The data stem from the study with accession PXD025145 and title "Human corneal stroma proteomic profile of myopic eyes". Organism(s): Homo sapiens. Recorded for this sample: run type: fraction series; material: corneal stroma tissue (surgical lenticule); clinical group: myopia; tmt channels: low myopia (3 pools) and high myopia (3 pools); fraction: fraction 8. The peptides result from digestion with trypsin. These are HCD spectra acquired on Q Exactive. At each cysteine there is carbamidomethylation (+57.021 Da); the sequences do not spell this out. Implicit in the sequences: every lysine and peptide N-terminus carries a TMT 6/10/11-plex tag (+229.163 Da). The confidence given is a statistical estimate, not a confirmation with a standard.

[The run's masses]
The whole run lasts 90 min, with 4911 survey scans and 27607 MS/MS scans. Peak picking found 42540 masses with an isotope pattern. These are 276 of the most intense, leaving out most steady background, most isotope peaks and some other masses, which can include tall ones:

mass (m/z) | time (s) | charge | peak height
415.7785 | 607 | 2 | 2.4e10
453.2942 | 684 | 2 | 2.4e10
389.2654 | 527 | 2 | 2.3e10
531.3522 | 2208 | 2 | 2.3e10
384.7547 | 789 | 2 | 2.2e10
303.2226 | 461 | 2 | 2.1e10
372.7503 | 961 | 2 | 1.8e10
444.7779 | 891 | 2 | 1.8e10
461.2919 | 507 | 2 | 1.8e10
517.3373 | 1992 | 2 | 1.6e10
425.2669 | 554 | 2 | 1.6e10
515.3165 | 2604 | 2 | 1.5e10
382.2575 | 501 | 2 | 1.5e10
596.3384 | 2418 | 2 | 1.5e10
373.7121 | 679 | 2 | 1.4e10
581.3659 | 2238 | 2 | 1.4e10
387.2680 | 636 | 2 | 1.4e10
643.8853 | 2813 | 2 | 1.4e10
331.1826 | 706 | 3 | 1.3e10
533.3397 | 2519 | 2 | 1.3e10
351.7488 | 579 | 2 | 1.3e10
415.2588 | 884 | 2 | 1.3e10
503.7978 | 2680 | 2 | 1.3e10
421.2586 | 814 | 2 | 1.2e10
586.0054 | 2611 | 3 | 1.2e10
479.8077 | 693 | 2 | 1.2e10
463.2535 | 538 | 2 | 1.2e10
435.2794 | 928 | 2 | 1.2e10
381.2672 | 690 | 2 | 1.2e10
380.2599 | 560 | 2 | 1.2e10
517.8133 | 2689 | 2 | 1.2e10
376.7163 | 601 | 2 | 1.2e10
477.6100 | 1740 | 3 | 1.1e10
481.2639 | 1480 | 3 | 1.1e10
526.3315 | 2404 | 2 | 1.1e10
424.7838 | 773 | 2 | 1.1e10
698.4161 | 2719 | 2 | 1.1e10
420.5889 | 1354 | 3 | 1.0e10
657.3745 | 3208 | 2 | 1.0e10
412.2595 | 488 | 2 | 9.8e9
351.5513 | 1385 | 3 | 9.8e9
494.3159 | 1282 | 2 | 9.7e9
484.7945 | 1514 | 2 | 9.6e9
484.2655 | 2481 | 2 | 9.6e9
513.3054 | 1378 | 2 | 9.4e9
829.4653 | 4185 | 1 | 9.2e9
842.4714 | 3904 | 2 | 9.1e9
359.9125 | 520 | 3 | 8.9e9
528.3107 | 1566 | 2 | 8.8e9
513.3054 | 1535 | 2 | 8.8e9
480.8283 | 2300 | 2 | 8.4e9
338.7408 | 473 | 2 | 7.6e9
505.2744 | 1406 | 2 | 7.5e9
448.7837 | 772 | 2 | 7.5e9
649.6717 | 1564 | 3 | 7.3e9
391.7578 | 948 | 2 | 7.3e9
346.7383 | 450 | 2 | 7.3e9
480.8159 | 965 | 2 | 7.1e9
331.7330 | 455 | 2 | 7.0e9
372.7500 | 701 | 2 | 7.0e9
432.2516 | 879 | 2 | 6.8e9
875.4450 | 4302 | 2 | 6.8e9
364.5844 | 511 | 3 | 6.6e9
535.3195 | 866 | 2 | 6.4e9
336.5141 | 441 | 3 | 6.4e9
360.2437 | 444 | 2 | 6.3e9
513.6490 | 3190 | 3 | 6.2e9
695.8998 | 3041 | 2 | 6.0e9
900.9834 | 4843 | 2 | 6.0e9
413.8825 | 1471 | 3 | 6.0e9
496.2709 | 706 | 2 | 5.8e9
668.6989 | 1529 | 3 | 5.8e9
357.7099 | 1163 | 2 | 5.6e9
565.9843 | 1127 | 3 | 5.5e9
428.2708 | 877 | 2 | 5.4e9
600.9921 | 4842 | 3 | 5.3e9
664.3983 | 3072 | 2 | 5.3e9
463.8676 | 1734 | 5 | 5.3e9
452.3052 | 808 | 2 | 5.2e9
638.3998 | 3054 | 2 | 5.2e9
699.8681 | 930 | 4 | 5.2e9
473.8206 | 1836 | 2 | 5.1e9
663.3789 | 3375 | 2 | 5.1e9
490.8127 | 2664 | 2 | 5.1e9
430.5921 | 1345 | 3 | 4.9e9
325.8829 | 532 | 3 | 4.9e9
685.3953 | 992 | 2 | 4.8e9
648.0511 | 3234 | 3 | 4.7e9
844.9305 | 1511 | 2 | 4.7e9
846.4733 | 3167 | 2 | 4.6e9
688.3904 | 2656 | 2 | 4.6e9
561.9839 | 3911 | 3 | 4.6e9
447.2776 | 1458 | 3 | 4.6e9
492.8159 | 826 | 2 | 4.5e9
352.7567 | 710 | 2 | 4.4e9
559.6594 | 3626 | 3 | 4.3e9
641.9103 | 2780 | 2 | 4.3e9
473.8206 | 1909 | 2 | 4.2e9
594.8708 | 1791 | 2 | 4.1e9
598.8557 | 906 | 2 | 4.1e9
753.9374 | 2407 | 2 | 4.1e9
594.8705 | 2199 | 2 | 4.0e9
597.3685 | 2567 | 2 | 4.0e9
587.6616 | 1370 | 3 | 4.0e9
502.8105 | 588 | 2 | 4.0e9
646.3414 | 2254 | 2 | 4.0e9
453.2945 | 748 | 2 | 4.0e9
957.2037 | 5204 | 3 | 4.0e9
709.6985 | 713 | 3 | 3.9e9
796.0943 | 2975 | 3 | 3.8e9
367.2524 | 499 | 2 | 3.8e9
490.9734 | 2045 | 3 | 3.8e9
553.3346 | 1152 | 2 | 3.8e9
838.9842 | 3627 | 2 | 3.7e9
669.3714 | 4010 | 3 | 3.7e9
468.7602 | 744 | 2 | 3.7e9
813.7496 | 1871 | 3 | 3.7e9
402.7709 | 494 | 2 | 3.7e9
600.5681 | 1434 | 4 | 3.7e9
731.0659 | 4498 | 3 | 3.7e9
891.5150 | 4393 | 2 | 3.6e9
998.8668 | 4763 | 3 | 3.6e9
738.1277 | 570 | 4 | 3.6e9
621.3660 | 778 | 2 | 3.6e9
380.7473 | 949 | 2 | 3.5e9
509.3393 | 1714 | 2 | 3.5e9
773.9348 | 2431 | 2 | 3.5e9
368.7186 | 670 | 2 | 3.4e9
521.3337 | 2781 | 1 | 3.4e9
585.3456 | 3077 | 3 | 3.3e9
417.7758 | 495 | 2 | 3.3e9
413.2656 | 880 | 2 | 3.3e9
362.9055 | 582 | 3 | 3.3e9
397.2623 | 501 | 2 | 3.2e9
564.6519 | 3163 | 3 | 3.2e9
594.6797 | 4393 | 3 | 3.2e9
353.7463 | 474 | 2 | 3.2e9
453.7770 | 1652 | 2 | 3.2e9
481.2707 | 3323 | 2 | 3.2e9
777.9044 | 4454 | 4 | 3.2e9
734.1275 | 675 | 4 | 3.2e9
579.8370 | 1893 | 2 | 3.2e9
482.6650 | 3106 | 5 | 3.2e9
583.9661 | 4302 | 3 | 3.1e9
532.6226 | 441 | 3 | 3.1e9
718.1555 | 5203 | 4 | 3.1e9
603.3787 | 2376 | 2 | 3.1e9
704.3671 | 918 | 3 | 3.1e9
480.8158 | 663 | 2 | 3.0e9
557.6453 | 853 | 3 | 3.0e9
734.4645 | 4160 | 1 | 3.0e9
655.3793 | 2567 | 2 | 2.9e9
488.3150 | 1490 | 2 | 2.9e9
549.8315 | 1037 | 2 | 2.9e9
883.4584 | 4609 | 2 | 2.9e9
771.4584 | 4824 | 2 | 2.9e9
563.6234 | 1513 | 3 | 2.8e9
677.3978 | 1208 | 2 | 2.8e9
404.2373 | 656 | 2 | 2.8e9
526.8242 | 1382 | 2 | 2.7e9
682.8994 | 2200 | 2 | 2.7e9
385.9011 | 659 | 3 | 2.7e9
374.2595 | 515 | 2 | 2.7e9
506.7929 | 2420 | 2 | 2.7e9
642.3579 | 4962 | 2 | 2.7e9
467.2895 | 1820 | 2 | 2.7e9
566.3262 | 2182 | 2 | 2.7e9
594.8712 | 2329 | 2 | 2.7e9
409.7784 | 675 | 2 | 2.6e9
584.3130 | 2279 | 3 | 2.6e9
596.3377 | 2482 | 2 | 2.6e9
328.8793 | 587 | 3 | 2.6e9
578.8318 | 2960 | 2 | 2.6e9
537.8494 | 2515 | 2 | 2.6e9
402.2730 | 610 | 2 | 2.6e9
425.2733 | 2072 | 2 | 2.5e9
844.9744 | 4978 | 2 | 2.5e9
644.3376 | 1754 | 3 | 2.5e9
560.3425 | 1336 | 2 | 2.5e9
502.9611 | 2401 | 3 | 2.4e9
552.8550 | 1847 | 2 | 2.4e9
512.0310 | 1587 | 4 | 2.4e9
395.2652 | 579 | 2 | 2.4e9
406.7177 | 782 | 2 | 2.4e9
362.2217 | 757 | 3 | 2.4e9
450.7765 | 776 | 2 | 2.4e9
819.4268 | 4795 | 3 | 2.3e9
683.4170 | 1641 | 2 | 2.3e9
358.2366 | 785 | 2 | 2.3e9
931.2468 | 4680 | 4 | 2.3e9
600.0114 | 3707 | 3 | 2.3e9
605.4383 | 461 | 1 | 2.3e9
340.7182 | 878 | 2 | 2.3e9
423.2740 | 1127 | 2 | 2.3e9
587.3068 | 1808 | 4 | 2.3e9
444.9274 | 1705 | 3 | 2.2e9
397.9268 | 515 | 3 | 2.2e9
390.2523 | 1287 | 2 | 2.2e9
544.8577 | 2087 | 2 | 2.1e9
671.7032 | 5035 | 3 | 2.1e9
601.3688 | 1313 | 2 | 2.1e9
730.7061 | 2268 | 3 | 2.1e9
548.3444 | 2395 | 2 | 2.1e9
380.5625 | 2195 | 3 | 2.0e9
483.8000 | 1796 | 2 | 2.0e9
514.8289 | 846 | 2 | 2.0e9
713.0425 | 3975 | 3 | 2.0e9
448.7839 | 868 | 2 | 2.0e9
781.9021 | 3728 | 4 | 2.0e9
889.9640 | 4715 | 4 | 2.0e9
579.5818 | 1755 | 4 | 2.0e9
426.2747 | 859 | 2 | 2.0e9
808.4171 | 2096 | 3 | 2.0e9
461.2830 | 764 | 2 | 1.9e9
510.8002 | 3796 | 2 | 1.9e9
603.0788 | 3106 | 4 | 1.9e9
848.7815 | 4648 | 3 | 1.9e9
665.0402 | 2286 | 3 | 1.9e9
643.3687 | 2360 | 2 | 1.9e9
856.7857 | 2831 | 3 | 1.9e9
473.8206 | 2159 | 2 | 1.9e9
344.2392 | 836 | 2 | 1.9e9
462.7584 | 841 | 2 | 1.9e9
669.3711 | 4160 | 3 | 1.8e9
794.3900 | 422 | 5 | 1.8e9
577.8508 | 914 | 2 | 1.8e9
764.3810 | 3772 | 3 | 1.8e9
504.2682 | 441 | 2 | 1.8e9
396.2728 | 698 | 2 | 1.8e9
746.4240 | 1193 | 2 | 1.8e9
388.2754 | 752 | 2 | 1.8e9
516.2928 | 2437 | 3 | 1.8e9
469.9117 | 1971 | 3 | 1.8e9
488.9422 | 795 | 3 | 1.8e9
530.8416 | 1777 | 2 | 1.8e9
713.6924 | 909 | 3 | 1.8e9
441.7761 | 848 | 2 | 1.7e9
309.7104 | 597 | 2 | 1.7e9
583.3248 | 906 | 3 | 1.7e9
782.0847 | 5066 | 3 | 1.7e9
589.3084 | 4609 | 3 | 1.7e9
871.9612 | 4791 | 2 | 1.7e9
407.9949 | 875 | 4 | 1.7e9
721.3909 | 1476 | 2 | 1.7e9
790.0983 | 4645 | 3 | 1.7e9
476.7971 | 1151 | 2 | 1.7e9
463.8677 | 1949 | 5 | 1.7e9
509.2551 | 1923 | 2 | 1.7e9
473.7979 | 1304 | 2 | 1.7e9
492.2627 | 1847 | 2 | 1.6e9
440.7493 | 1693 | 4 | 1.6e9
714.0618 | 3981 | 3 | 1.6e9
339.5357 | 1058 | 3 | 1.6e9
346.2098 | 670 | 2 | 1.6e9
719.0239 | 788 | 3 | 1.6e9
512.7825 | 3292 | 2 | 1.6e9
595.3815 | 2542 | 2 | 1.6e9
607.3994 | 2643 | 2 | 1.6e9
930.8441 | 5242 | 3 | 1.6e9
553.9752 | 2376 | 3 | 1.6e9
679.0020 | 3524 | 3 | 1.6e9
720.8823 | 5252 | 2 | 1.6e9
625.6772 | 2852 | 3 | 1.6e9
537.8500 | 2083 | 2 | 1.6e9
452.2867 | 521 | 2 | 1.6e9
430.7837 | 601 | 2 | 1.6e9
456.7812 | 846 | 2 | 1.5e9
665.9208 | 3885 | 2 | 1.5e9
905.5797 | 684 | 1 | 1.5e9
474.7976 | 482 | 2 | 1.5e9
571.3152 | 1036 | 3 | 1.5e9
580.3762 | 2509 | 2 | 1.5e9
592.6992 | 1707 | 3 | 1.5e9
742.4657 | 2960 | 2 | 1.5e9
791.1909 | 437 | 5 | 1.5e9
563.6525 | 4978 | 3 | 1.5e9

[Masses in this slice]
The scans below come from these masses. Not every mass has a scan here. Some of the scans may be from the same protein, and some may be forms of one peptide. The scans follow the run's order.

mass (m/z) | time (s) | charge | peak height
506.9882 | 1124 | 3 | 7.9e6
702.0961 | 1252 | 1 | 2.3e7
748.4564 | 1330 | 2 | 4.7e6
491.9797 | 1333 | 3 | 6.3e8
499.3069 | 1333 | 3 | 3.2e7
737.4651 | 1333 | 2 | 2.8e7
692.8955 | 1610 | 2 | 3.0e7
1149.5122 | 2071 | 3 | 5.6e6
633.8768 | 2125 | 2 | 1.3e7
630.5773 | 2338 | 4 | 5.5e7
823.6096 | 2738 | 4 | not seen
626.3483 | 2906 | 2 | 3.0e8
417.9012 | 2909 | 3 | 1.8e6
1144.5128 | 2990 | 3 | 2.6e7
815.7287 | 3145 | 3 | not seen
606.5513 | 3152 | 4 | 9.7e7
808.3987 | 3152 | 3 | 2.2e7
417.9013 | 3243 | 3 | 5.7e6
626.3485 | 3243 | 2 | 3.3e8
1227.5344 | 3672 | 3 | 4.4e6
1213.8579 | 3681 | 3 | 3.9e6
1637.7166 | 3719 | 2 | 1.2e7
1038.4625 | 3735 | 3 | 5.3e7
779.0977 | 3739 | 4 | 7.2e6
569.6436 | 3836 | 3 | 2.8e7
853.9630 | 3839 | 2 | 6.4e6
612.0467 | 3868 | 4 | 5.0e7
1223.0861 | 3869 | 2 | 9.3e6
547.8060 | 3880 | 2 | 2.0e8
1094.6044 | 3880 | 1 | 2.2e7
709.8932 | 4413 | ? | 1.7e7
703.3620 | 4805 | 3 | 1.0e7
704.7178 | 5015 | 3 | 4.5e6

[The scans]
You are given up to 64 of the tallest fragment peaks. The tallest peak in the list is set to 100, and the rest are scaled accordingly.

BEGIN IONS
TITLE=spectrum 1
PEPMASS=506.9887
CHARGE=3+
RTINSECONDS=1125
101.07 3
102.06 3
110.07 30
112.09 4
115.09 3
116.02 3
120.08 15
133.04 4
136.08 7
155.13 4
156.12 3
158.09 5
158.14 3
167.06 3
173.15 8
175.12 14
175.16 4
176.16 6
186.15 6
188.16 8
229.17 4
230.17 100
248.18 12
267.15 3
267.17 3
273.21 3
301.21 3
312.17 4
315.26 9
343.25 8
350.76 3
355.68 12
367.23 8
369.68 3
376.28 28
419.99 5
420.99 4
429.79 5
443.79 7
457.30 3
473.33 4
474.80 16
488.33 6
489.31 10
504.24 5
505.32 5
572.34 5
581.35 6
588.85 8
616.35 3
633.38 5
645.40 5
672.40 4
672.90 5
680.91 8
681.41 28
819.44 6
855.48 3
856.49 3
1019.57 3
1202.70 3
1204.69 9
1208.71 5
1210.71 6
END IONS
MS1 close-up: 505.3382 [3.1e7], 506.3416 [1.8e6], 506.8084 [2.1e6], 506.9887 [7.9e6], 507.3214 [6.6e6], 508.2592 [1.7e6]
Candidate sequences:
1) IKGEQEK | 50%
2) LKGEQEK | 45%
Mass alone cannot separate the I and L versions.
Ions assigned for the leading candidate: 376.28 y1; 505.32 y2; 633.38 y3; 819.44 y5; 588.85 y6²⁺; 343.25 b1; 350.76 b2²⁺; 443.79 b4²⁺; 572.34 b6²⁺; 616.35 y3-NH3; 315.26 a1; 101.07 Q immonium; 102.06 E immonium; 230.17 tag ion

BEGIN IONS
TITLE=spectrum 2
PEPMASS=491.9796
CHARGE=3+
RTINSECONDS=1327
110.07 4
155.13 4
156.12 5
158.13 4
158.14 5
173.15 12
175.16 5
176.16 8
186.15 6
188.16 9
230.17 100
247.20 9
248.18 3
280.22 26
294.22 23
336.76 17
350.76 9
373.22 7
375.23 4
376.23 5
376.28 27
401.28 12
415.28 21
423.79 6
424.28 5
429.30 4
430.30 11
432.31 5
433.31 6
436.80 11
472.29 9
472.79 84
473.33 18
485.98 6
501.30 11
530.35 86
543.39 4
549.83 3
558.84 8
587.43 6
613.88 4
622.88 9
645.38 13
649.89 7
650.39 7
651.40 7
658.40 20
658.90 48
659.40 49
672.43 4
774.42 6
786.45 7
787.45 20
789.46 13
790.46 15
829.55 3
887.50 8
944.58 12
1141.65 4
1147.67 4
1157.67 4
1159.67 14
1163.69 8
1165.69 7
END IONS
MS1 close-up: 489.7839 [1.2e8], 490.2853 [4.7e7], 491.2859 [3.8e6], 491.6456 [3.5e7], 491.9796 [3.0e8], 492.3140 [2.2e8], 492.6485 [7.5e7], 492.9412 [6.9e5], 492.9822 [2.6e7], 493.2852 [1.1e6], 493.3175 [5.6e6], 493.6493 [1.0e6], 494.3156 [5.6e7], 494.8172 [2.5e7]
Candidate sequences:
1) KLEDGPK | 99%
Ions assigned: 376.28 y1; 473.33 y2; 530.35 y3; 645.38 y4; 774.42 y5; 887.50 y6; 587.43 b1; 294.22 b1²⁺; 350.76 b2²⁺; 829.55 b3; 415.28 b3²⁺; 944.58 b4; 472.79 b4²⁺; 501.30 b5²⁺; 549.83 b6²⁺; 485.98 precursor-H2O³⁺; 230.17 tag ion

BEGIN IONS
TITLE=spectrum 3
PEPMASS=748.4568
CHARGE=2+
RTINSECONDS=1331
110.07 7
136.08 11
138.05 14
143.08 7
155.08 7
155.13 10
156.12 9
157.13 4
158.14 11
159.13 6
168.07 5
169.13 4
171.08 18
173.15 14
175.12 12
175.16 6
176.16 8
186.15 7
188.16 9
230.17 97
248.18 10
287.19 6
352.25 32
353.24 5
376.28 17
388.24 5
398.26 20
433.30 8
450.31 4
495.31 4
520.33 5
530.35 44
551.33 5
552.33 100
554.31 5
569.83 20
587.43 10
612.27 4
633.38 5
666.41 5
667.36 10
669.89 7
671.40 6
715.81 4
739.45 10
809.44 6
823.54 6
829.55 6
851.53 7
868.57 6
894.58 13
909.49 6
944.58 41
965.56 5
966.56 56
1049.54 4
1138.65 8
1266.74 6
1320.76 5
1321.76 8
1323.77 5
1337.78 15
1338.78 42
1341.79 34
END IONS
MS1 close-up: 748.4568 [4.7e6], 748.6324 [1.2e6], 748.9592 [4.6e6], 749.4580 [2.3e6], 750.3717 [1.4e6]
Compared with scan 2, the neutral mass is about 21.98 Da heavier. Shared peaks include scan 2's b1, b3, y1 and y3. Shifted by that mass: that scan's b4 to 966.56, y4 to 667.36, y6 to 909.49.
Candidate sequences:
1) KLEDGPK with a sodium ion in place of a proton (+21.982 Da); the site is not settled | 90%
Ions assigned: 376.28 y1; 530.35 y3; 667.36 y4; 909.49 y6; 587.43 b1; 829.55 b3; 966.56 b4; 739.45 precursor-H2O²⁺; 230.17 tag ion

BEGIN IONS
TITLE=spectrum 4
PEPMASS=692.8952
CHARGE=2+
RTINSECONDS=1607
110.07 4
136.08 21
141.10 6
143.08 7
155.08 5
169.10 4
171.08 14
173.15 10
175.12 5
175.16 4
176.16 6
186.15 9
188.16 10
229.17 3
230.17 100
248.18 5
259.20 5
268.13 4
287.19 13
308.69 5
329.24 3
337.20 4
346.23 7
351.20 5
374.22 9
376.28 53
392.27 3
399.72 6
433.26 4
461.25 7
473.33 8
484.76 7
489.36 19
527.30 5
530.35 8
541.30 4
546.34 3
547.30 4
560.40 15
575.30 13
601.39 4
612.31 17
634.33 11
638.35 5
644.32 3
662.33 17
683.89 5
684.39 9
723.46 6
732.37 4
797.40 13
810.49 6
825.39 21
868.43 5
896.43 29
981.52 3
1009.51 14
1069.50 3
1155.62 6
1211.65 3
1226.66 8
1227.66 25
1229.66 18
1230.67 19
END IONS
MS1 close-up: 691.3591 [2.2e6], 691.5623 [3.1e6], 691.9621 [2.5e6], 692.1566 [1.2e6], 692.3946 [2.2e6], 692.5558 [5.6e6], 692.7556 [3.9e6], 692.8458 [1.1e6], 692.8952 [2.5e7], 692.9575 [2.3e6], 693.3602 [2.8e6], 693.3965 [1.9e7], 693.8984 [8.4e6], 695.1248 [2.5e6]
Candidate sequences:
1) GSSNSYAIK | 99%
Ions assigned: 376.28 y1; 489.36 y2; 560.40 y3; 723.46 y4; 810.49 y5; 287.19 b1; 374.22 b2; 461.25 b3; 575.30 b4; 662.33 b5; 825.39 b6; 896.43 b7; 1009.51 b8; 644.32 b5-H2O; 259.20 a1; 346.23 a2; 433.26 a3; 547.30 a4; 634.33 a5; 797.40 a6; 868.43 a7; 981.52 a8; 683.89 precursor-H2O²⁺; 684.39 precursor-NH3²⁺; 136.08 Y immonium; 230.17 tag ion

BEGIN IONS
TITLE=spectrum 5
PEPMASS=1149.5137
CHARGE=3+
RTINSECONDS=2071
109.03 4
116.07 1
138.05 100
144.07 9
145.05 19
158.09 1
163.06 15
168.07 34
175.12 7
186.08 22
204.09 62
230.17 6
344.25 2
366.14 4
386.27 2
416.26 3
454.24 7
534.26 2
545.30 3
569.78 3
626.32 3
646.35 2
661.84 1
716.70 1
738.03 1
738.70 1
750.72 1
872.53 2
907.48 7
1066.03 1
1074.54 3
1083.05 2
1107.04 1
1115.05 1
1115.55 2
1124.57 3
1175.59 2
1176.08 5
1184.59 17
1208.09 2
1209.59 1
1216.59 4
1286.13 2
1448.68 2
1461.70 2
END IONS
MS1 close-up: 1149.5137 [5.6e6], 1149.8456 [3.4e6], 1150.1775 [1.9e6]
Candidate sequences:
1) RGTFTDCALAN(HexNAc2Hex5)M(ox)TEQIR with an M+1 precursor | 90%
Ions assigned: 175.12 y1; 416.26 y3; 545.30 y4; 646.35 y5; 386.27 b1; 907.48 b6; 454.24 b6²⁺; 534.26 b7²⁺; 569.78 b8²⁺; 626.32 b9²⁺; 661.84 b10²⁺; 158.09 y1-NH3; 138.05 HexNAc fragment oxonium; 144.07 HexNAc fragment oxonium; 168.07 HexNAc-2H2O oxonium; 186.08 HexNAc-H2O oxonium; 204.09 HexNAc oxonium; 366.14 HexHexNAc oxonium; 1115.05 Y0²⁺; 1216.59 Y1²⁺; 230.17 tag ion; 1115.55 Y0²⁺ iso1

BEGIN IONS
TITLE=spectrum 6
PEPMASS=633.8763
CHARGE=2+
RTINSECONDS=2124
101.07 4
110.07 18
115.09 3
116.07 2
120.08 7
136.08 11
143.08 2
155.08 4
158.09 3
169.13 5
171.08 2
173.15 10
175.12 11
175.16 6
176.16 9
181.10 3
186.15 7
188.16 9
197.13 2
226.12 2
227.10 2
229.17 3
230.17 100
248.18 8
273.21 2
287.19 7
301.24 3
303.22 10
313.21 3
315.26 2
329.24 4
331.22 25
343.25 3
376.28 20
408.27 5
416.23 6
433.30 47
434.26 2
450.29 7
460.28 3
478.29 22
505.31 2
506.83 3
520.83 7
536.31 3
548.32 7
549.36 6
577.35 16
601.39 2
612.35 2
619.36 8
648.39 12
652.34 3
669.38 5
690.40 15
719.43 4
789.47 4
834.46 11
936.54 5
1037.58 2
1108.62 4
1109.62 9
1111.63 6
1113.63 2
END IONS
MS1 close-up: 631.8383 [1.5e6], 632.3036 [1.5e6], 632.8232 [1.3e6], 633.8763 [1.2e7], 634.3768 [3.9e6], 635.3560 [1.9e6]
Candidate sequences:
1) TFVAADGK | 99%
Ions assigned: 376.28 y1; 433.30 y2; 548.32 y3; 619.36 y4; 690.40 y5; 789.47 y6; 936.54 y7; 331.22 b1; 478.29 b2; 577.35 b3; 648.39 b4; 719.43 b5; 834.46 b6; 460.28 b2-H2O; 303.22 a1; 450.29 a2; 549.36 a3; 115.09 int(AA-CO); 143.08 int(AA); 120.08 F immonium; 230.17 tag ion

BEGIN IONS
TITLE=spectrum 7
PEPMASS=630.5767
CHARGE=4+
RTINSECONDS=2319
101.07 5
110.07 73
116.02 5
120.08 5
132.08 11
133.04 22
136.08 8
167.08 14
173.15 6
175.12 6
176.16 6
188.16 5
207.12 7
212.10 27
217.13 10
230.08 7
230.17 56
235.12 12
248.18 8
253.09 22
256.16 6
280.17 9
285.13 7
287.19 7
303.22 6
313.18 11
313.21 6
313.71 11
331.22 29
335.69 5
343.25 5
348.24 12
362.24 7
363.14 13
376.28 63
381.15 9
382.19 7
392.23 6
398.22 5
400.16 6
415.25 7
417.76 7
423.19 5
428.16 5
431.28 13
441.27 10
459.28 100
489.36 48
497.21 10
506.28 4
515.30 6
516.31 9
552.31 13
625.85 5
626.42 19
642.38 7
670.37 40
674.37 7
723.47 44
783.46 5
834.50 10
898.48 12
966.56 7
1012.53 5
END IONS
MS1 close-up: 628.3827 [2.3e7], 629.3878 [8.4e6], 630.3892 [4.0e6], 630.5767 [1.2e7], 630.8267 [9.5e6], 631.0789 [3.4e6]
Candidate sequences:
1) TQPNLDNCPFHDQPHLK | 99%
Ions assigned: 376.28 y1; 489.36 y2; 626.42 y3; 313.71 y3²⁺; 723.47 y4; 362.24 y4²⁺; 966.56 y6; 552.31 y7²⁺; 625.85 y8²⁺; 674.37 y9²⁺; 331.22 b1; 459.28 b2; 670.37 b4; 783.46 b5; 898.48 b6; 1012.53 b7; 834.50 y5-NH3; 417.76 y5-NH3²⁺; 441.27 b2-H2O; 303.22 a1; 431.28 a2; 642.38 a4; 207.12 int(PH-CO); 212.10 int(PN); 230.08 int(DN); 235.12 int(PH); 253.09 int(HD); 285.13 int(FH); 381.15 int(HDQ); 382.19 int(PFH); 400.16 int(FHD); 497.21 int(PFHD); 101.07 Q immonium; 110.07 H immonium; 120.08 F immonium; 133.04 C(cam) immonium; 230.17 tag ion

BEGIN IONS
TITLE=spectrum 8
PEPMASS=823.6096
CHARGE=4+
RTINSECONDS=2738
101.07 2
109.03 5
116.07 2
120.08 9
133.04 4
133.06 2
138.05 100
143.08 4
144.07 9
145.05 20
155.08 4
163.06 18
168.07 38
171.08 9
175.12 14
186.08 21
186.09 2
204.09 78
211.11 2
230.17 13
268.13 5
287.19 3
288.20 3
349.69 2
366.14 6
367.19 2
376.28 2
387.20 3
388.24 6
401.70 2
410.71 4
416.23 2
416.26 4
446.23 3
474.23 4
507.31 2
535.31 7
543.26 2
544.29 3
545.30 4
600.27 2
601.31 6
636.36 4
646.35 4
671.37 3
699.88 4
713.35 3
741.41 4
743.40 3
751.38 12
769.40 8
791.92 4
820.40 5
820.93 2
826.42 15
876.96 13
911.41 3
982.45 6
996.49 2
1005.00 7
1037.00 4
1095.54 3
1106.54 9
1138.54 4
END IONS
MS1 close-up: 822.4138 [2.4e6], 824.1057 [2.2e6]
Candidate sequences:
1) GTFTDCALAN(HexNAc2Hex5)M(ox)TEQIR with an M+2 precursor | 90%
Ions assigned: 175.12 y1; 288.20 y2; 416.26 y3; 545.30 y4; 646.35 y5; 287.19 b1; 388.24 b2; 535.31 b3; 636.36 b4; 751.38 b5; 911.41 b6; 982.45 b7; 1095.54 b8; 507.31 a3; 138.05 HexNAc fragment oxonium; 144.07 HexNAc fragment oxonium; 168.07 HexNAc-2H2O oxonium; 186.08 HexNAc-H2O oxonium; 204.09 HexNAc oxonium; 366.14 HexHexNAc oxonium; 1037.00 Y0²⁺; 1138.54 Y1²⁺; 186.09 int(AN); 101.07 Q immonium; 120.08 F immonium; 133.04 C(cam) immonium; 230.17 tag ion

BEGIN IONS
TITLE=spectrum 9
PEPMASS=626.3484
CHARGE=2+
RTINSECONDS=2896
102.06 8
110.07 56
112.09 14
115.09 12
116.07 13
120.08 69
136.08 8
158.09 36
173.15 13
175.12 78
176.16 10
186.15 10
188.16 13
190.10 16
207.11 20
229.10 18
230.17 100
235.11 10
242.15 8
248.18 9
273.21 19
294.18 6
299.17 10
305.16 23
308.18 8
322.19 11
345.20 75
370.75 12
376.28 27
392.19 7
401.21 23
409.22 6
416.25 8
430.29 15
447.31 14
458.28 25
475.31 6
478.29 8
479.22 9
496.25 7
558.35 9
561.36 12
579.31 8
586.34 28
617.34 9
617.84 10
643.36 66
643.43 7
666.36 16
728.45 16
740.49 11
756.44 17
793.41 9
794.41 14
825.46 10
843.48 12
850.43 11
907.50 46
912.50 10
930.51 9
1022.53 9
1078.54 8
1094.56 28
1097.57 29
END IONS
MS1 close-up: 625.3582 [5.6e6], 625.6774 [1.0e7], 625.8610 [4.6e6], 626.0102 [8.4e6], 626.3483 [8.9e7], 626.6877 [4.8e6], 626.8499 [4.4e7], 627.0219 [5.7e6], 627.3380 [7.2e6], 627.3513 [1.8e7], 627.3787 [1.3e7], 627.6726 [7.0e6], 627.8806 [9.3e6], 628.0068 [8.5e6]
Candidate sequences:
1) N(deam)LQGISSFR | 99%
Ions assigned: 175.12 y1; 322.19 y2; 409.22 y3; 496.25 y4; 666.36 y6; 794.41 y7; 907.50 y8; 345.20 b1; 458.28 b2; 586.34 b3; 643.36 b4; 756.44 b5; 843.48 b6; 930.51 b7; 158.09 y1-NH3; 305.16 y2-NH3; 392.19 y3-NH3; 479.22 y4-NH3; 825.46 b6-H2O; 912.50 b7-H2O; 430.29 a2; 558.35 a3; 728.45 a5; 617.34 precursor-H2O²⁺; 617.84 precursor-NH3²⁺; 207.11 int(SF-CO); 235.11 int(SF); 242.15 int(LQ); 299.17 int(LQG); 112.09 R-NH3 immonium; 120.08 F immonium; 230.17 tag ion

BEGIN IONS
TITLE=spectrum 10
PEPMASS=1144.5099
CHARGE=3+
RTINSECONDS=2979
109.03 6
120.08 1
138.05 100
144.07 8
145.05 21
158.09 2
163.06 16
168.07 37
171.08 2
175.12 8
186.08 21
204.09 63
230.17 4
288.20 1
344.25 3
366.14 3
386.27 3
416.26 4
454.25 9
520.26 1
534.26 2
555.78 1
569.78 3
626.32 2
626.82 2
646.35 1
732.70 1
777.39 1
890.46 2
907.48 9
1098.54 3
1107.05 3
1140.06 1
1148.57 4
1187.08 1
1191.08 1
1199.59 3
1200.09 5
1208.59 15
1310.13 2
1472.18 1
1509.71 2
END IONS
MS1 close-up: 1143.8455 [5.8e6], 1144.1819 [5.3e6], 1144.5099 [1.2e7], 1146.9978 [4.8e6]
Candidate sequences:
1) RGTFTDCALAN(HexNAc2Hex5)MTEQIR with an M+2 precursor | 90%
Ions assigned: 175.12 y1; 288.20 y2; 416.26 y3; 646.35 y5; 777.39 y6; 386.27 b1; 907.48 b6; 454.25 b6²⁺; 534.26 b7²⁺; 569.78 b8²⁺; 626.32 b9²⁺; 158.09 y1-NH3; 890.46 b6-NH3; 138.05 HexNAc fragment oxonium; 144.07 HexNAc fragment oxonium; 168.07 HexNAc-2H2O oxonium; 186.08 HexNAc-H2O oxonium; 204.09 HexNAc oxonium; 366.14 HexHexNAc oxonium; 1107.05 Y0²⁺; 1208.59 Y1²⁺; 1310.13 Y2²⁺; 1472.18 Y4²⁺; 120.08 F immonium; 230.17 tag ion; 626.82 b9²⁺ iso1

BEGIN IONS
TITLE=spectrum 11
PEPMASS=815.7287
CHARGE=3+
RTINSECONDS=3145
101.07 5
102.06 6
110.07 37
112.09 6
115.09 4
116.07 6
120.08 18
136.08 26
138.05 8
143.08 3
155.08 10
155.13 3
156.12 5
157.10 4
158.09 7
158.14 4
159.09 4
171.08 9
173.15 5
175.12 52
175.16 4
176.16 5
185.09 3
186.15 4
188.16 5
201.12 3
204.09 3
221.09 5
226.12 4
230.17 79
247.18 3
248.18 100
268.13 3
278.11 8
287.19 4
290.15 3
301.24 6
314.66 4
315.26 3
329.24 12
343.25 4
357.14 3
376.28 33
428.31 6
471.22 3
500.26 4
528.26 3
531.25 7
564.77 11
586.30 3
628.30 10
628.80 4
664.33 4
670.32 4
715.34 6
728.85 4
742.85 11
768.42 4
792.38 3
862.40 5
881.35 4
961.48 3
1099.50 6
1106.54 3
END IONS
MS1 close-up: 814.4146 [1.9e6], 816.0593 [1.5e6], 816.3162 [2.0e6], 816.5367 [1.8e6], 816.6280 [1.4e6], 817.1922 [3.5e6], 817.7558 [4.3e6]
Candidate sequences:
1) YGGLHFSDQVEVFSPPGSDR, carrying a sodium ion in place of a proton (+21.982 Da) at an undetermined site | 40%
Ions assigned: 175.12 y1; 290.15 y2; 531.25 y5; 628.30 y6; 314.66 y6²⁺; 715.34 y7; 862.40 y8; 961.48 y9; 564.77 b8²⁺; 628.80 b9²⁺; 742.85 b11²⁺; 792.38 b12²⁺; 158.09 y1-NH3; 586.30 y11-H2O²⁺; 357.14 int(PGSD); 101.07 Q immonium; 102.06 E immonium; 110.07 H immonium; 112.09 R-NH3 immonium; 120.08 F immonium; 136.08 Y immonium; 230.17 tag ion

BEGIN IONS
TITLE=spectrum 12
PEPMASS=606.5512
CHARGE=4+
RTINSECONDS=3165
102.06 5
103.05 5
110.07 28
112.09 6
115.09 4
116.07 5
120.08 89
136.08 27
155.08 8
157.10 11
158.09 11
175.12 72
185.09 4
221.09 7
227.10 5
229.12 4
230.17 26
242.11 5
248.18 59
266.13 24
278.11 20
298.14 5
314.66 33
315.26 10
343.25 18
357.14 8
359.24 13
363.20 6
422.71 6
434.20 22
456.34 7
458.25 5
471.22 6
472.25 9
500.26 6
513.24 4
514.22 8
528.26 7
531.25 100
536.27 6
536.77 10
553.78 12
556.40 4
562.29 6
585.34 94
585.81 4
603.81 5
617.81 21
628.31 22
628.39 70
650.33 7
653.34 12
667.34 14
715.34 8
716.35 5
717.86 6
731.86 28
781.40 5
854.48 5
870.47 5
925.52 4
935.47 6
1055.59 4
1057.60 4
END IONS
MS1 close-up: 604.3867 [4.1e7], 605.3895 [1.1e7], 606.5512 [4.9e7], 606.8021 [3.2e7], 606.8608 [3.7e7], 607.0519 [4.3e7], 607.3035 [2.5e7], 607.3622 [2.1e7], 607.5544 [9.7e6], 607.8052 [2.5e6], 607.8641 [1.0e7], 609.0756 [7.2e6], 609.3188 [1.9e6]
Candidate sequences:
1) YGGLHFSDQVEVFSPPGSDR | 99%
Ions assigned: 175.12 y1; 434.20 y4; 531.25 y5; 266.13 y5²⁺; 628.31 y6; 314.66 y6²⁺; 715.34 y7; 553.78 b8²⁺; 617.81 b9²⁺; 667.34 b10²⁺; 731.86 b11²⁺; 781.40 b12²⁺; 158.09 y1-NH3; 513.24 y5-H2O; 514.22 y5-NH3; 155.08 int(PG); 157.10 int(SP-CO); 185.09 int(SP); 229.12 int(VE); 242.11 int(PGS); 357.14 int(PGSD); 102.06 E immonium; 110.07 H immonium; 112.09 R-NH3 immonium; 120.08 F immonium; 136.08 Y immonium; 230.17 tag ion

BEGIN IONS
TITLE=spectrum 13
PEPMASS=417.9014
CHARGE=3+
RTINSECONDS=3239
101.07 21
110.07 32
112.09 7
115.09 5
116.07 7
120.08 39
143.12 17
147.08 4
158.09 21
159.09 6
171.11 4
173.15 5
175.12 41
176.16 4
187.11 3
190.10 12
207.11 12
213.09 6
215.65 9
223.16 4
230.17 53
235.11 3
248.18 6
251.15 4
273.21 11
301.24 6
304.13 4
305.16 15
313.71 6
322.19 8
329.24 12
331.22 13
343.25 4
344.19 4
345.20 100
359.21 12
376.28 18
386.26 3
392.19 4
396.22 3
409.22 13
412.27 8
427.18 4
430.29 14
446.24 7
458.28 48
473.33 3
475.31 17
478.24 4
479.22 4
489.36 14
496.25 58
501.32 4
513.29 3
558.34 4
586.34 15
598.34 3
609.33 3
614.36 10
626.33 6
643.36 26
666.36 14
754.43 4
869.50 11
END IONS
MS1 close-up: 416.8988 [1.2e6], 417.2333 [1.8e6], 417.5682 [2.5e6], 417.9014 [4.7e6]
The same neutral mass as scan 9, in a different charge state, but 6 min later. Shared peaks include scan 9's b2, b3, b4, y1, y2, y3, y4 and y6.
Candidate sequences:
1) N(deam)LQGISSFR | 99%
Ions assigned: 175.12 y1; 322.19 y2; 409.22 y3; 496.25 y4; 609.33 y5; 666.36 y6; 345.20 b1; 458.28 b2; 586.34 b3; 643.36 b4; 158.09 y1-NH3; 305.16 y2-NH3; 392.19 y3-NH3; 478.24 y4-H2O; 479.22 y4-NH3; 626.33 b4-NH3; 430.29 a2; 558.34 a3; 143.12 int(GI-CO); 171.11 int(GI); 207.11 int(SF-CO); 235.11 int(SF); 101.07 Q immonium; 112.09 R-NH3 immonium; 120.08 F immonium; 230.17 tag ion

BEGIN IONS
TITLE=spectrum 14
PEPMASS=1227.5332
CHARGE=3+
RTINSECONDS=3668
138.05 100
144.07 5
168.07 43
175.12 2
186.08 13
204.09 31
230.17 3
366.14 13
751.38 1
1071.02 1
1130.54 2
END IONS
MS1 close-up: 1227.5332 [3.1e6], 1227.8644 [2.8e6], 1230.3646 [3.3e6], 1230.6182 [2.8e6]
Candidate sequences: unassigned

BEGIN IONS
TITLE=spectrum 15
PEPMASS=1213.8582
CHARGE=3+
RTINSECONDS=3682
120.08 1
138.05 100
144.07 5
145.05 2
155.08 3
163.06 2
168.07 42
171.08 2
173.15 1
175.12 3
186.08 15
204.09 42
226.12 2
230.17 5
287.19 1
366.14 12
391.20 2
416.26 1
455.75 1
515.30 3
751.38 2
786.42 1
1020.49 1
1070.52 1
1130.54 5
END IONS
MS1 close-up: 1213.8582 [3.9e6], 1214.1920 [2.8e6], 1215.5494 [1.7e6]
Candidate sequences: unknown

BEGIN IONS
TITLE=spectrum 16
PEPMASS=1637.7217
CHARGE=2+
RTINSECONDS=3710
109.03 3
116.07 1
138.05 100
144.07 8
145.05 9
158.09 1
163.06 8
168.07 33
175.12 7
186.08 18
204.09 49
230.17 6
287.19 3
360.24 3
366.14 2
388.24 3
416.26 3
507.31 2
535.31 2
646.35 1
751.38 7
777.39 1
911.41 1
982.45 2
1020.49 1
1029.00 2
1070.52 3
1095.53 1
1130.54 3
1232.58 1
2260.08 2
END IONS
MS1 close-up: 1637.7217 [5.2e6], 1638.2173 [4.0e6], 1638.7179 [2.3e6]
Candidate sequences:
1) GTFTDCALAN(HexNAc2Hex5)MTEQIR with an M+1 precursor | 90%
Ions assigned: 175.12 y1; 416.26 y3; 646.35 y5; 777.39 y6; 287.19 b1; 388.24 b2; 535.31 b3; 751.38 b5; 911.41 b6; 982.45 b7; 1095.53 b8; 158.09 y1-NH3; 360.24 a2; 507.31 a3; 138.05 HexNAc fragment oxonium; 144.07 HexNAc fragment oxonium; 168.07 HexNAc-2H2O oxonium; 186.08 HexNAc-H2O oxonium; 204.09 HexNAc oxonium; 366.14 HexHexNAc oxonium; 1029.00 Y0²⁺; 1130.54 Y1²⁺; 2260.08 Y1; 230.17 tag ion

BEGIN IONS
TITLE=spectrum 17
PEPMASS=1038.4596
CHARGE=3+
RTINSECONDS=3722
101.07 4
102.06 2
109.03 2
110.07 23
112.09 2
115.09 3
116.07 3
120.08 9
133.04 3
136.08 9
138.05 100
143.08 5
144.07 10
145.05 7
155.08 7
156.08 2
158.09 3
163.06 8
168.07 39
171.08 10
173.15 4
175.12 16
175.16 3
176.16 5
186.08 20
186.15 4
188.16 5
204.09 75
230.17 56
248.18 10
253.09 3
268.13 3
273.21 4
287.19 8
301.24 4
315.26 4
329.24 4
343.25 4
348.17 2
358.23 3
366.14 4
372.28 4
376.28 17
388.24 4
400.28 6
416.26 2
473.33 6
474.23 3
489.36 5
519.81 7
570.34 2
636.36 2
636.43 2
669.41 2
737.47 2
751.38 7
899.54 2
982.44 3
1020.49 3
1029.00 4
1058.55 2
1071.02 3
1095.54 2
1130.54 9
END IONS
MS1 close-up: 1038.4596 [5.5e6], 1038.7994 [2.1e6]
Candidate sequences:
1) GTFTDCALAN(HexNAc2Hex4)MTEQIR with an M+2 precursor | 90%
Ions assigned: 175.12 y1; 416.26 y3; 287.19 b1; 388.24 b2; 636.36 b4; 751.38 b5; 982.44 b7; 1095.54 b8; 158.09 y1-NH3; 138.05 HexNAc fragment oxonium; 144.07 HexNAc fragment oxonium; 168.07 HexNAc-2H2O oxonium; 186.08 HexNAc-H2O oxonium; 204.09 HexNAc oxonium; 366.14 HexHexNAc oxonium; 1029.00 Y0²⁺; 1130.54 Y1²⁺; 101.07 Q immonium; 102.06 E immonium; 112.09 R-NH3 immonium; 120.08 F immonium; 133.04 C(cam) immonium; 230.17 tag ion

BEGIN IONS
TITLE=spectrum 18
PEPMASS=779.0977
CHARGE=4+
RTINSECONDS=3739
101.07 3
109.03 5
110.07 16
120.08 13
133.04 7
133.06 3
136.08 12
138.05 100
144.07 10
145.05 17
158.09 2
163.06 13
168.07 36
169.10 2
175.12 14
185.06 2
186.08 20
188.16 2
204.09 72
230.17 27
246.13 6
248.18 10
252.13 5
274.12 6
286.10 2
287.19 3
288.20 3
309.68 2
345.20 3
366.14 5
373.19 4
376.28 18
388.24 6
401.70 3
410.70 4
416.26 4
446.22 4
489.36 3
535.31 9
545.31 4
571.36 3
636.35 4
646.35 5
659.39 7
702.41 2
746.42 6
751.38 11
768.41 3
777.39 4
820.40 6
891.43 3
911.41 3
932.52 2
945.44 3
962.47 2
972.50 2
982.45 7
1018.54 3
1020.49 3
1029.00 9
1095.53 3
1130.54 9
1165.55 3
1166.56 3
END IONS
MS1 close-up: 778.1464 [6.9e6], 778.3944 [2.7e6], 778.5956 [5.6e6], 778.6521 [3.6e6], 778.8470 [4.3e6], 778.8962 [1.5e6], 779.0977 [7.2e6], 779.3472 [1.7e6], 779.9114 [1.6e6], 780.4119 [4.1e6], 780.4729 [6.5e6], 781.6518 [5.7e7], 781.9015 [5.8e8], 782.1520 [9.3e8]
Candidate sequences:
1) GTFTDCALAN(HexNAc2Hex4)MTEQIR with an M+2 precursor | 90%
Ions assigned: 175.12 y1; 288.20 y2; 416.26 y3; 545.31 y4; 646.35 y5; 777.39 y6; 891.43 y7; 446.22 y7²⁺; 962.47 y8; 287.19 b1; 388.24 b2; 535.31 b3; 636.35 b4; 751.38 b5; 911.41 b6; 982.45 b7; 1095.53 b8; 1166.56 b9; 158.09 y1-NH3; 945.44 y8-NH3; 138.05 HexNAc fragment oxonium; 144.07 HexNAc fragment oxonium; 168.07 HexNAc-2H2O oxonium; 186.08 HexNAc-H2O oxonium; 204.09 HexNAc oxonium; 366.14 HexHexNAc oxonium; 1029.00 Y0²⁺; 1130.54 Y1²⁺; 101.07 Q immonium; 120.08 F immonium; 133.04 C(cam) immonium; 230.17 tag ion

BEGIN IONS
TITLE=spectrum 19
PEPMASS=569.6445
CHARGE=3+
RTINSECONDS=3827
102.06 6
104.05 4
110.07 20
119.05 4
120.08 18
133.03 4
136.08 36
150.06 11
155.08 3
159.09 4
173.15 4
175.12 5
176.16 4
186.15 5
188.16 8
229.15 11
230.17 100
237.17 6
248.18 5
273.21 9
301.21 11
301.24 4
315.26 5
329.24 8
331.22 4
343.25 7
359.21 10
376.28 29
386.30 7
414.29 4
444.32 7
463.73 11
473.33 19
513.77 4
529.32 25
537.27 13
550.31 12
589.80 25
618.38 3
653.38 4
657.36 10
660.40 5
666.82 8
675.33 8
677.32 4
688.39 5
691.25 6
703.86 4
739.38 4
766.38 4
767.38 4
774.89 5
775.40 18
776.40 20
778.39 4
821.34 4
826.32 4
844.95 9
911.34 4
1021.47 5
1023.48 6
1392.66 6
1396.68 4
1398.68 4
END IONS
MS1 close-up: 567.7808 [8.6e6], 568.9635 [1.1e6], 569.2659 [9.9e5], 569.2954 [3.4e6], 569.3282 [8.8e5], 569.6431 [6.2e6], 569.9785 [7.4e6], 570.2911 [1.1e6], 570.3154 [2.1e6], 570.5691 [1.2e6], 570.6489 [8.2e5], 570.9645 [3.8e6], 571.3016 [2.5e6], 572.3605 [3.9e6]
Candidate sequences:
1) ALDFAVGEYNK with a sodium ion in place of a proton (+21.982 Da) (unlocalised) | 85%
Ions assigned: 376.28 y1; 653.38 y3; 589.80 y8²⁺; 703.86 y10²⁺; 301.21 b1; 414.29 b2; 529.32 b3; 273.21 a1; 386.30 a2; 120.08 F immonium; 136.08 Y immonium; 230.17 tag ion

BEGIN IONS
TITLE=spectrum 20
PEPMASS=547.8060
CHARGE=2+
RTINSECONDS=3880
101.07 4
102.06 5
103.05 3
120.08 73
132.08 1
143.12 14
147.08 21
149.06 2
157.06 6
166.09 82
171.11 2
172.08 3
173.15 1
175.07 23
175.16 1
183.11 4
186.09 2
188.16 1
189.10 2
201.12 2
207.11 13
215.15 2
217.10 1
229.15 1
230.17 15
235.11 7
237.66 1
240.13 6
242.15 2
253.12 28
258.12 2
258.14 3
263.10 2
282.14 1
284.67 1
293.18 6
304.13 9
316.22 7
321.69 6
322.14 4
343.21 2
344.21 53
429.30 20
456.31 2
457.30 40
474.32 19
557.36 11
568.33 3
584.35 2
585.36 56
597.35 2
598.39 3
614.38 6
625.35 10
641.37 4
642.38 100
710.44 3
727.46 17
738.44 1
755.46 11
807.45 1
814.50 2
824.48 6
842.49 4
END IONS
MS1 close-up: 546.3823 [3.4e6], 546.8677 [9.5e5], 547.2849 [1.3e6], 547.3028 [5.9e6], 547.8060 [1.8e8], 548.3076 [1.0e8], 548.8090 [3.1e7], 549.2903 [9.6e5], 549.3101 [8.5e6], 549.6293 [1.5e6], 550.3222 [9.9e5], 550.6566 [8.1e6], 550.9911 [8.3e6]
Candidate sequences:
1) NLQGISSF | 99%
Ions assigned: 166.09 y1; 253.12 y2; 344.21 b1; 457.30 b2; 585.36 b3; 642.38 b4; 755.46 b5; 842.49 b6; 235.11 y2-H2O; 322.14 y3-H2O; 568.33 b3-NH3; 625.35 b4-NH3; 738.44 b5-NH3; 824.48 b6-H2O; 316.22 a1; 429.30 a2; 557.36 a3; 614.38 a4; 727.46 a5; 814.50 a6; 143.12 int(GI-CO); 147.08 int(SS-CO); 157.06 int(SS-H2O); 171.11 int(GI); 175.07 int(SS); 183.11 int(IS-H2O); 186.09 int(QG); 201.12 int(IS); 240.13 int(GIS-H2O); 242.15 int(LQ); 258.14 int(GIS); 101.07 Q immonium; 120.08 F immonium; 230.17 tag ion

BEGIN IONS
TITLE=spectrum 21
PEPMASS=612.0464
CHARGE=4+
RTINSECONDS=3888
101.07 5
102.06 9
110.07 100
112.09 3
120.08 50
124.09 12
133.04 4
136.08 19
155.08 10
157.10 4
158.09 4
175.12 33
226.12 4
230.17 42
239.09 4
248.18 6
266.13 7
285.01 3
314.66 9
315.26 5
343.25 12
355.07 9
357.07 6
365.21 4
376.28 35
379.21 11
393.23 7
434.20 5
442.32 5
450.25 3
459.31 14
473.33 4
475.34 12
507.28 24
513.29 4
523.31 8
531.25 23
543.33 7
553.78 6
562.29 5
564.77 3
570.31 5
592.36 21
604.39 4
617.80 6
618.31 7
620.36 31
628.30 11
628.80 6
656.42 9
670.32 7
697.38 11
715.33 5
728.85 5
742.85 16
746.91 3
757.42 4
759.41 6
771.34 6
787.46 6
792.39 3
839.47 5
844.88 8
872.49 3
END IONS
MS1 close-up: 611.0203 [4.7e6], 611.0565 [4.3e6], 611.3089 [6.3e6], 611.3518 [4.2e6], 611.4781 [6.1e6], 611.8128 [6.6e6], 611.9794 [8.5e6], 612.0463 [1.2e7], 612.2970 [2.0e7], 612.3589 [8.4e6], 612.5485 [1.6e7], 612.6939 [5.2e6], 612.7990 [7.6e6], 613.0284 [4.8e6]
Relative to scan 12, this peptide measures about 21.98 Da heavier. Shared peaks include that scan's y1, y4, y5, y5²⁺, y6, y6²⁺ and y7. Moved by the same mass, divided by the ion's charge: scan 12's b8²⁺ to 564.77, b9²⁺ to 628.80, b11²⁺ to 742.85, b12²⁺ to 792.39.
Candidate sequences:
1) YGGLHFSDQVEVFSPPGSDR plus a sodium ion in place of a proton (+21.982 Da), site not determined | 90%
Ions assigned: 175.12 y1; 434.20 y4; 531.25 y5; 266.13 y5²⁺; 628.30 y6; 314.66 y6²⁺; 715.33 y7; 771.34 y14²⁺; 844.88 y15²⁺; 393.23 b1; 450.25 b2; 507.28 b3; 620.36 b4; 757.42 b5; 379.21 b5²⁺; 564.77 b8²⁺; 628.80 b9²⁺; 742.85 b11²⁺; 792.39 b12²⁺; 158.09 y1-NH3; 592.36 a4; 155.08 int(PG); 101.07 Q immonium; 102.06 E immonium; 110.07 H immonium; 112.09 R-NH3 immonium; 120.08 F immonium; 136.08 Y immonium; 230.17 tag ion

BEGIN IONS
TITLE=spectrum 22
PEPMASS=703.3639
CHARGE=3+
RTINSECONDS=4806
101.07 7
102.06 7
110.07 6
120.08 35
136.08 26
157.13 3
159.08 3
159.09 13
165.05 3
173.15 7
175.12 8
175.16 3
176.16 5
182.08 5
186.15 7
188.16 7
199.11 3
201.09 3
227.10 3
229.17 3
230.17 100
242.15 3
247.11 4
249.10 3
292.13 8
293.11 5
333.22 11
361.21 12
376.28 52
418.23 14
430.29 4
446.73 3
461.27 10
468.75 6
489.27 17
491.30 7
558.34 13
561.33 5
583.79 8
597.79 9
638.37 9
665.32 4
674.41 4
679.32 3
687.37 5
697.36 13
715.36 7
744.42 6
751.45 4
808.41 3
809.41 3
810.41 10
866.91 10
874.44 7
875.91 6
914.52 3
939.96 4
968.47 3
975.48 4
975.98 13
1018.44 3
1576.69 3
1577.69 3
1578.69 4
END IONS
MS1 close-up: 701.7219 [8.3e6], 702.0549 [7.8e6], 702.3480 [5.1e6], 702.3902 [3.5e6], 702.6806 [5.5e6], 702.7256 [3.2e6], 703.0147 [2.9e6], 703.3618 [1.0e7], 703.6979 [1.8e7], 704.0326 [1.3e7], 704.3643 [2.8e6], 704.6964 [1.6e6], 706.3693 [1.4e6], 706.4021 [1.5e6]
Candidate sequences:
1) MGAPESGLAEYLFDK plus a sodium ion in place of a proton (+21.982 Da), site not determined | 90%
Ions assigned: 376.28 y1; 491.30 y2; 638.37 y3; 751.45 y4; 914.52 y5; 697.36 y10²⁺; 810.41 y12²⁺; 874.44 y14²⁺; 361.21 b1; 418.23 b2; 489.27 b3; 715.36 b5; 333.22 a1; 461.27 a3; 687.37 a5; 199.11 int(PE-CO); 227.10 int(PE); 242.15 int(GLA); 102.06 E immonium; 120.08 F immonium; 136.08 Y immonium; 230.17 tag ion

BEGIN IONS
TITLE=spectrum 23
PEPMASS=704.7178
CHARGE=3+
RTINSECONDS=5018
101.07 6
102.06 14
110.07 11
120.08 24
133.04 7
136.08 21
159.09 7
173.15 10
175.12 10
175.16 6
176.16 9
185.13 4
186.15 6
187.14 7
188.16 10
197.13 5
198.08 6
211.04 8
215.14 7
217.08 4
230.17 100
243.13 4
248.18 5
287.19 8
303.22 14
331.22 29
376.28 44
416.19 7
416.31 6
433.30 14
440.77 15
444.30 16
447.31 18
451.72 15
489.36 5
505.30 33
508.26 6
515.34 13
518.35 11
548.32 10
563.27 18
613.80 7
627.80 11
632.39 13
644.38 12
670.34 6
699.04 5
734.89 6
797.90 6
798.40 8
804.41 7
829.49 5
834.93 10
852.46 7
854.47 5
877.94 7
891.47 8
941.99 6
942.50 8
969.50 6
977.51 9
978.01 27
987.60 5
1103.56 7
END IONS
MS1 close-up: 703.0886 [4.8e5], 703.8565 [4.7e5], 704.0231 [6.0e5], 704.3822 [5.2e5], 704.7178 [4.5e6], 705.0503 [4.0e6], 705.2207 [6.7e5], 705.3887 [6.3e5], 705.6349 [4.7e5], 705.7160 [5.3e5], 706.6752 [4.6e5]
Candidate sequences:
1) TIAECLADELINAAK with a sodium ion in place of a proton (+21.982 Da); the site is not settled | 90%
Ions assigned: 376.28 y1; 447.31 y2; 518.35 y3; 632.39 y4; 505.30 y7²⁺; 734.89 y11²⁺; 834.93 y13²⁺; 891.47 y14²⁺; 331.22 b1; 444.30 b2; 515.34 b3; 644.38 b4; 804.41 b5; 1103.56 b8; 303.22 a1; 416.31 a2; 699.04 precursor-NH3³⁺; 102.06 E immonium; 133.04 C(cam) immonium; 230.17 tag ion

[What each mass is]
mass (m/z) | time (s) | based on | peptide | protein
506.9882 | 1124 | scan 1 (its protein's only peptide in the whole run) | IKGEQEK (I or L uncertain) | MAP2 (or a close relative) (rests on one peptide)
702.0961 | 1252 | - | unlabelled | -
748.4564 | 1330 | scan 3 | KLEDGPK, carrying a sodium ion in place of a proton (+21.982 Da) at an undetermined site | EEF1A1 (or a close relative)
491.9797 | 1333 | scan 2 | KLEDGPK | EEF1A1 (or a close relative)
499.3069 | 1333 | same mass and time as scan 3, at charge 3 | KLEDGPK with a sodium ion in place of a proton (+21.982 Da) (unlocalised) | EEF1A1 (or a close relative)
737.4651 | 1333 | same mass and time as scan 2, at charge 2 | KLEDGPK | EEF1A1 (or a close relative)
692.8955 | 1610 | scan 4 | GSSNSYAIK | RPS5
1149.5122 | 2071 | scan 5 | RGTFTDCALAN(HexNAc2Hex5)M(ox)TEQIR with an M+1 precursor | COL6A2
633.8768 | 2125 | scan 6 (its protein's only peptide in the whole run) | TFVAADGK | SERPINE2 (rests on one peptide)
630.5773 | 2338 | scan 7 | TQPNLDNCPFHDQPHLK | CST3
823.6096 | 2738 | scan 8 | GTFTDCALAN(HexNAc2Hex5)M(ox)TEQIR with an M+2 precursor | COL6A2
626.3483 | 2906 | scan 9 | N(deam)LQGISSFR | COL6A2
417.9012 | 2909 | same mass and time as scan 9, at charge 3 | N(deam)LQGISSFR | COL6A2
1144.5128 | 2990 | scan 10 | RGTFTDCALAN(HexNAc2Hex5)MTEQIR with an M+2 precursor | COL6A2
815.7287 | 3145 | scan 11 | YGGLHFSDQVEVFSPPGSDR with a sodium ion in place of a proton (+21.982 Da) (unlocalised) (only a guess) | COL6A2, if the peptide is right
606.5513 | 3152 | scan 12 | YGGLHFSDQVEVFSPPGSDR | COL6A2
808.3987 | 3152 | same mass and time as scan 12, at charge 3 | YGGLHFSDQVEVFSPPGSDR | COL6A2
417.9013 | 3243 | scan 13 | N(deam)LQGISSFR | COL6A2
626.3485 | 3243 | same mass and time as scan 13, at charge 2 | N(deam)LQGISSFR | COL6A2
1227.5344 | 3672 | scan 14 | unlabelled | -
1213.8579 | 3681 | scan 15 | unlabelled | -
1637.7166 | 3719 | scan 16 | GTFTDCALAN(HexNAc2Hex5)MTEQIR with an M+1 precursor | COL6A2
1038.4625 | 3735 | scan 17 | GTFTDCALAN(HexNAc2Hex4)MTEQIR with an M+2 precursor | COL6A2
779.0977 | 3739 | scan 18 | GTFTDCALAN(HexNAc2Hex4)MTEQIR with an M+2 precursor | COL6A2
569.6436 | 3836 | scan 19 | ALDFAVGEYNK and a sodium ion in place of a proton (+21.982 Da), position not fixed by the fragments | CST3
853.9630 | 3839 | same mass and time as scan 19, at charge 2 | ALDFAVGEYNK plus a sodium ion in place of a proton (+21.982 Da), site not determined | CST3
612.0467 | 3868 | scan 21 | YGGLHFSDQVEVFSPPGSDR + a sodium ion in place of a proton (+21.982 Da) (site open) | COL6A2
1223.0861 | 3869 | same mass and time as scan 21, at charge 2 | YGGLHFSDQVEVFSPPGSDR and a sodium ion in place of a proton (+21.982 Da), position not fixed by the fragments | COL6A2
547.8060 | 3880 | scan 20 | NLQGISSF | COL6A2
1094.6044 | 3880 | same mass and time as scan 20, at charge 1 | NLQGISSF | COL6A2
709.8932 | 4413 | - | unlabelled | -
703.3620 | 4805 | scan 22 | MGAPESGLAEYLFDK with a sodium ion in place of a proton (+21.982 Da) (unlocalised) | FTH1
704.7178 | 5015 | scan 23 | TIAECLADELINAAK plus a sodium ion in place of a proton (+21.982 Da), site not determined | RPS5

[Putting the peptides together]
- Scans 4 and 23: 2 peptides of Small ribosomal subunit protein uS7 (RPS5, P46782). These scans cover residues 168-191 of its 204 residues.
- Scans 5, 8, 9, 10, 12, 13, 16, 17, 18, 20 and 21: 5 peptides of Collagen alpha-2(VI) chain (COL6A2, P12110). These scans cover residues 96-115 and 121-146 of its 1019 residues. Scan 11 may belong here too.
- Scans 7 and 19: 2 peptides of Cystatin-C (CST3, P01034). These scans cover residues 52-62 and 102-118 of its 146 residues.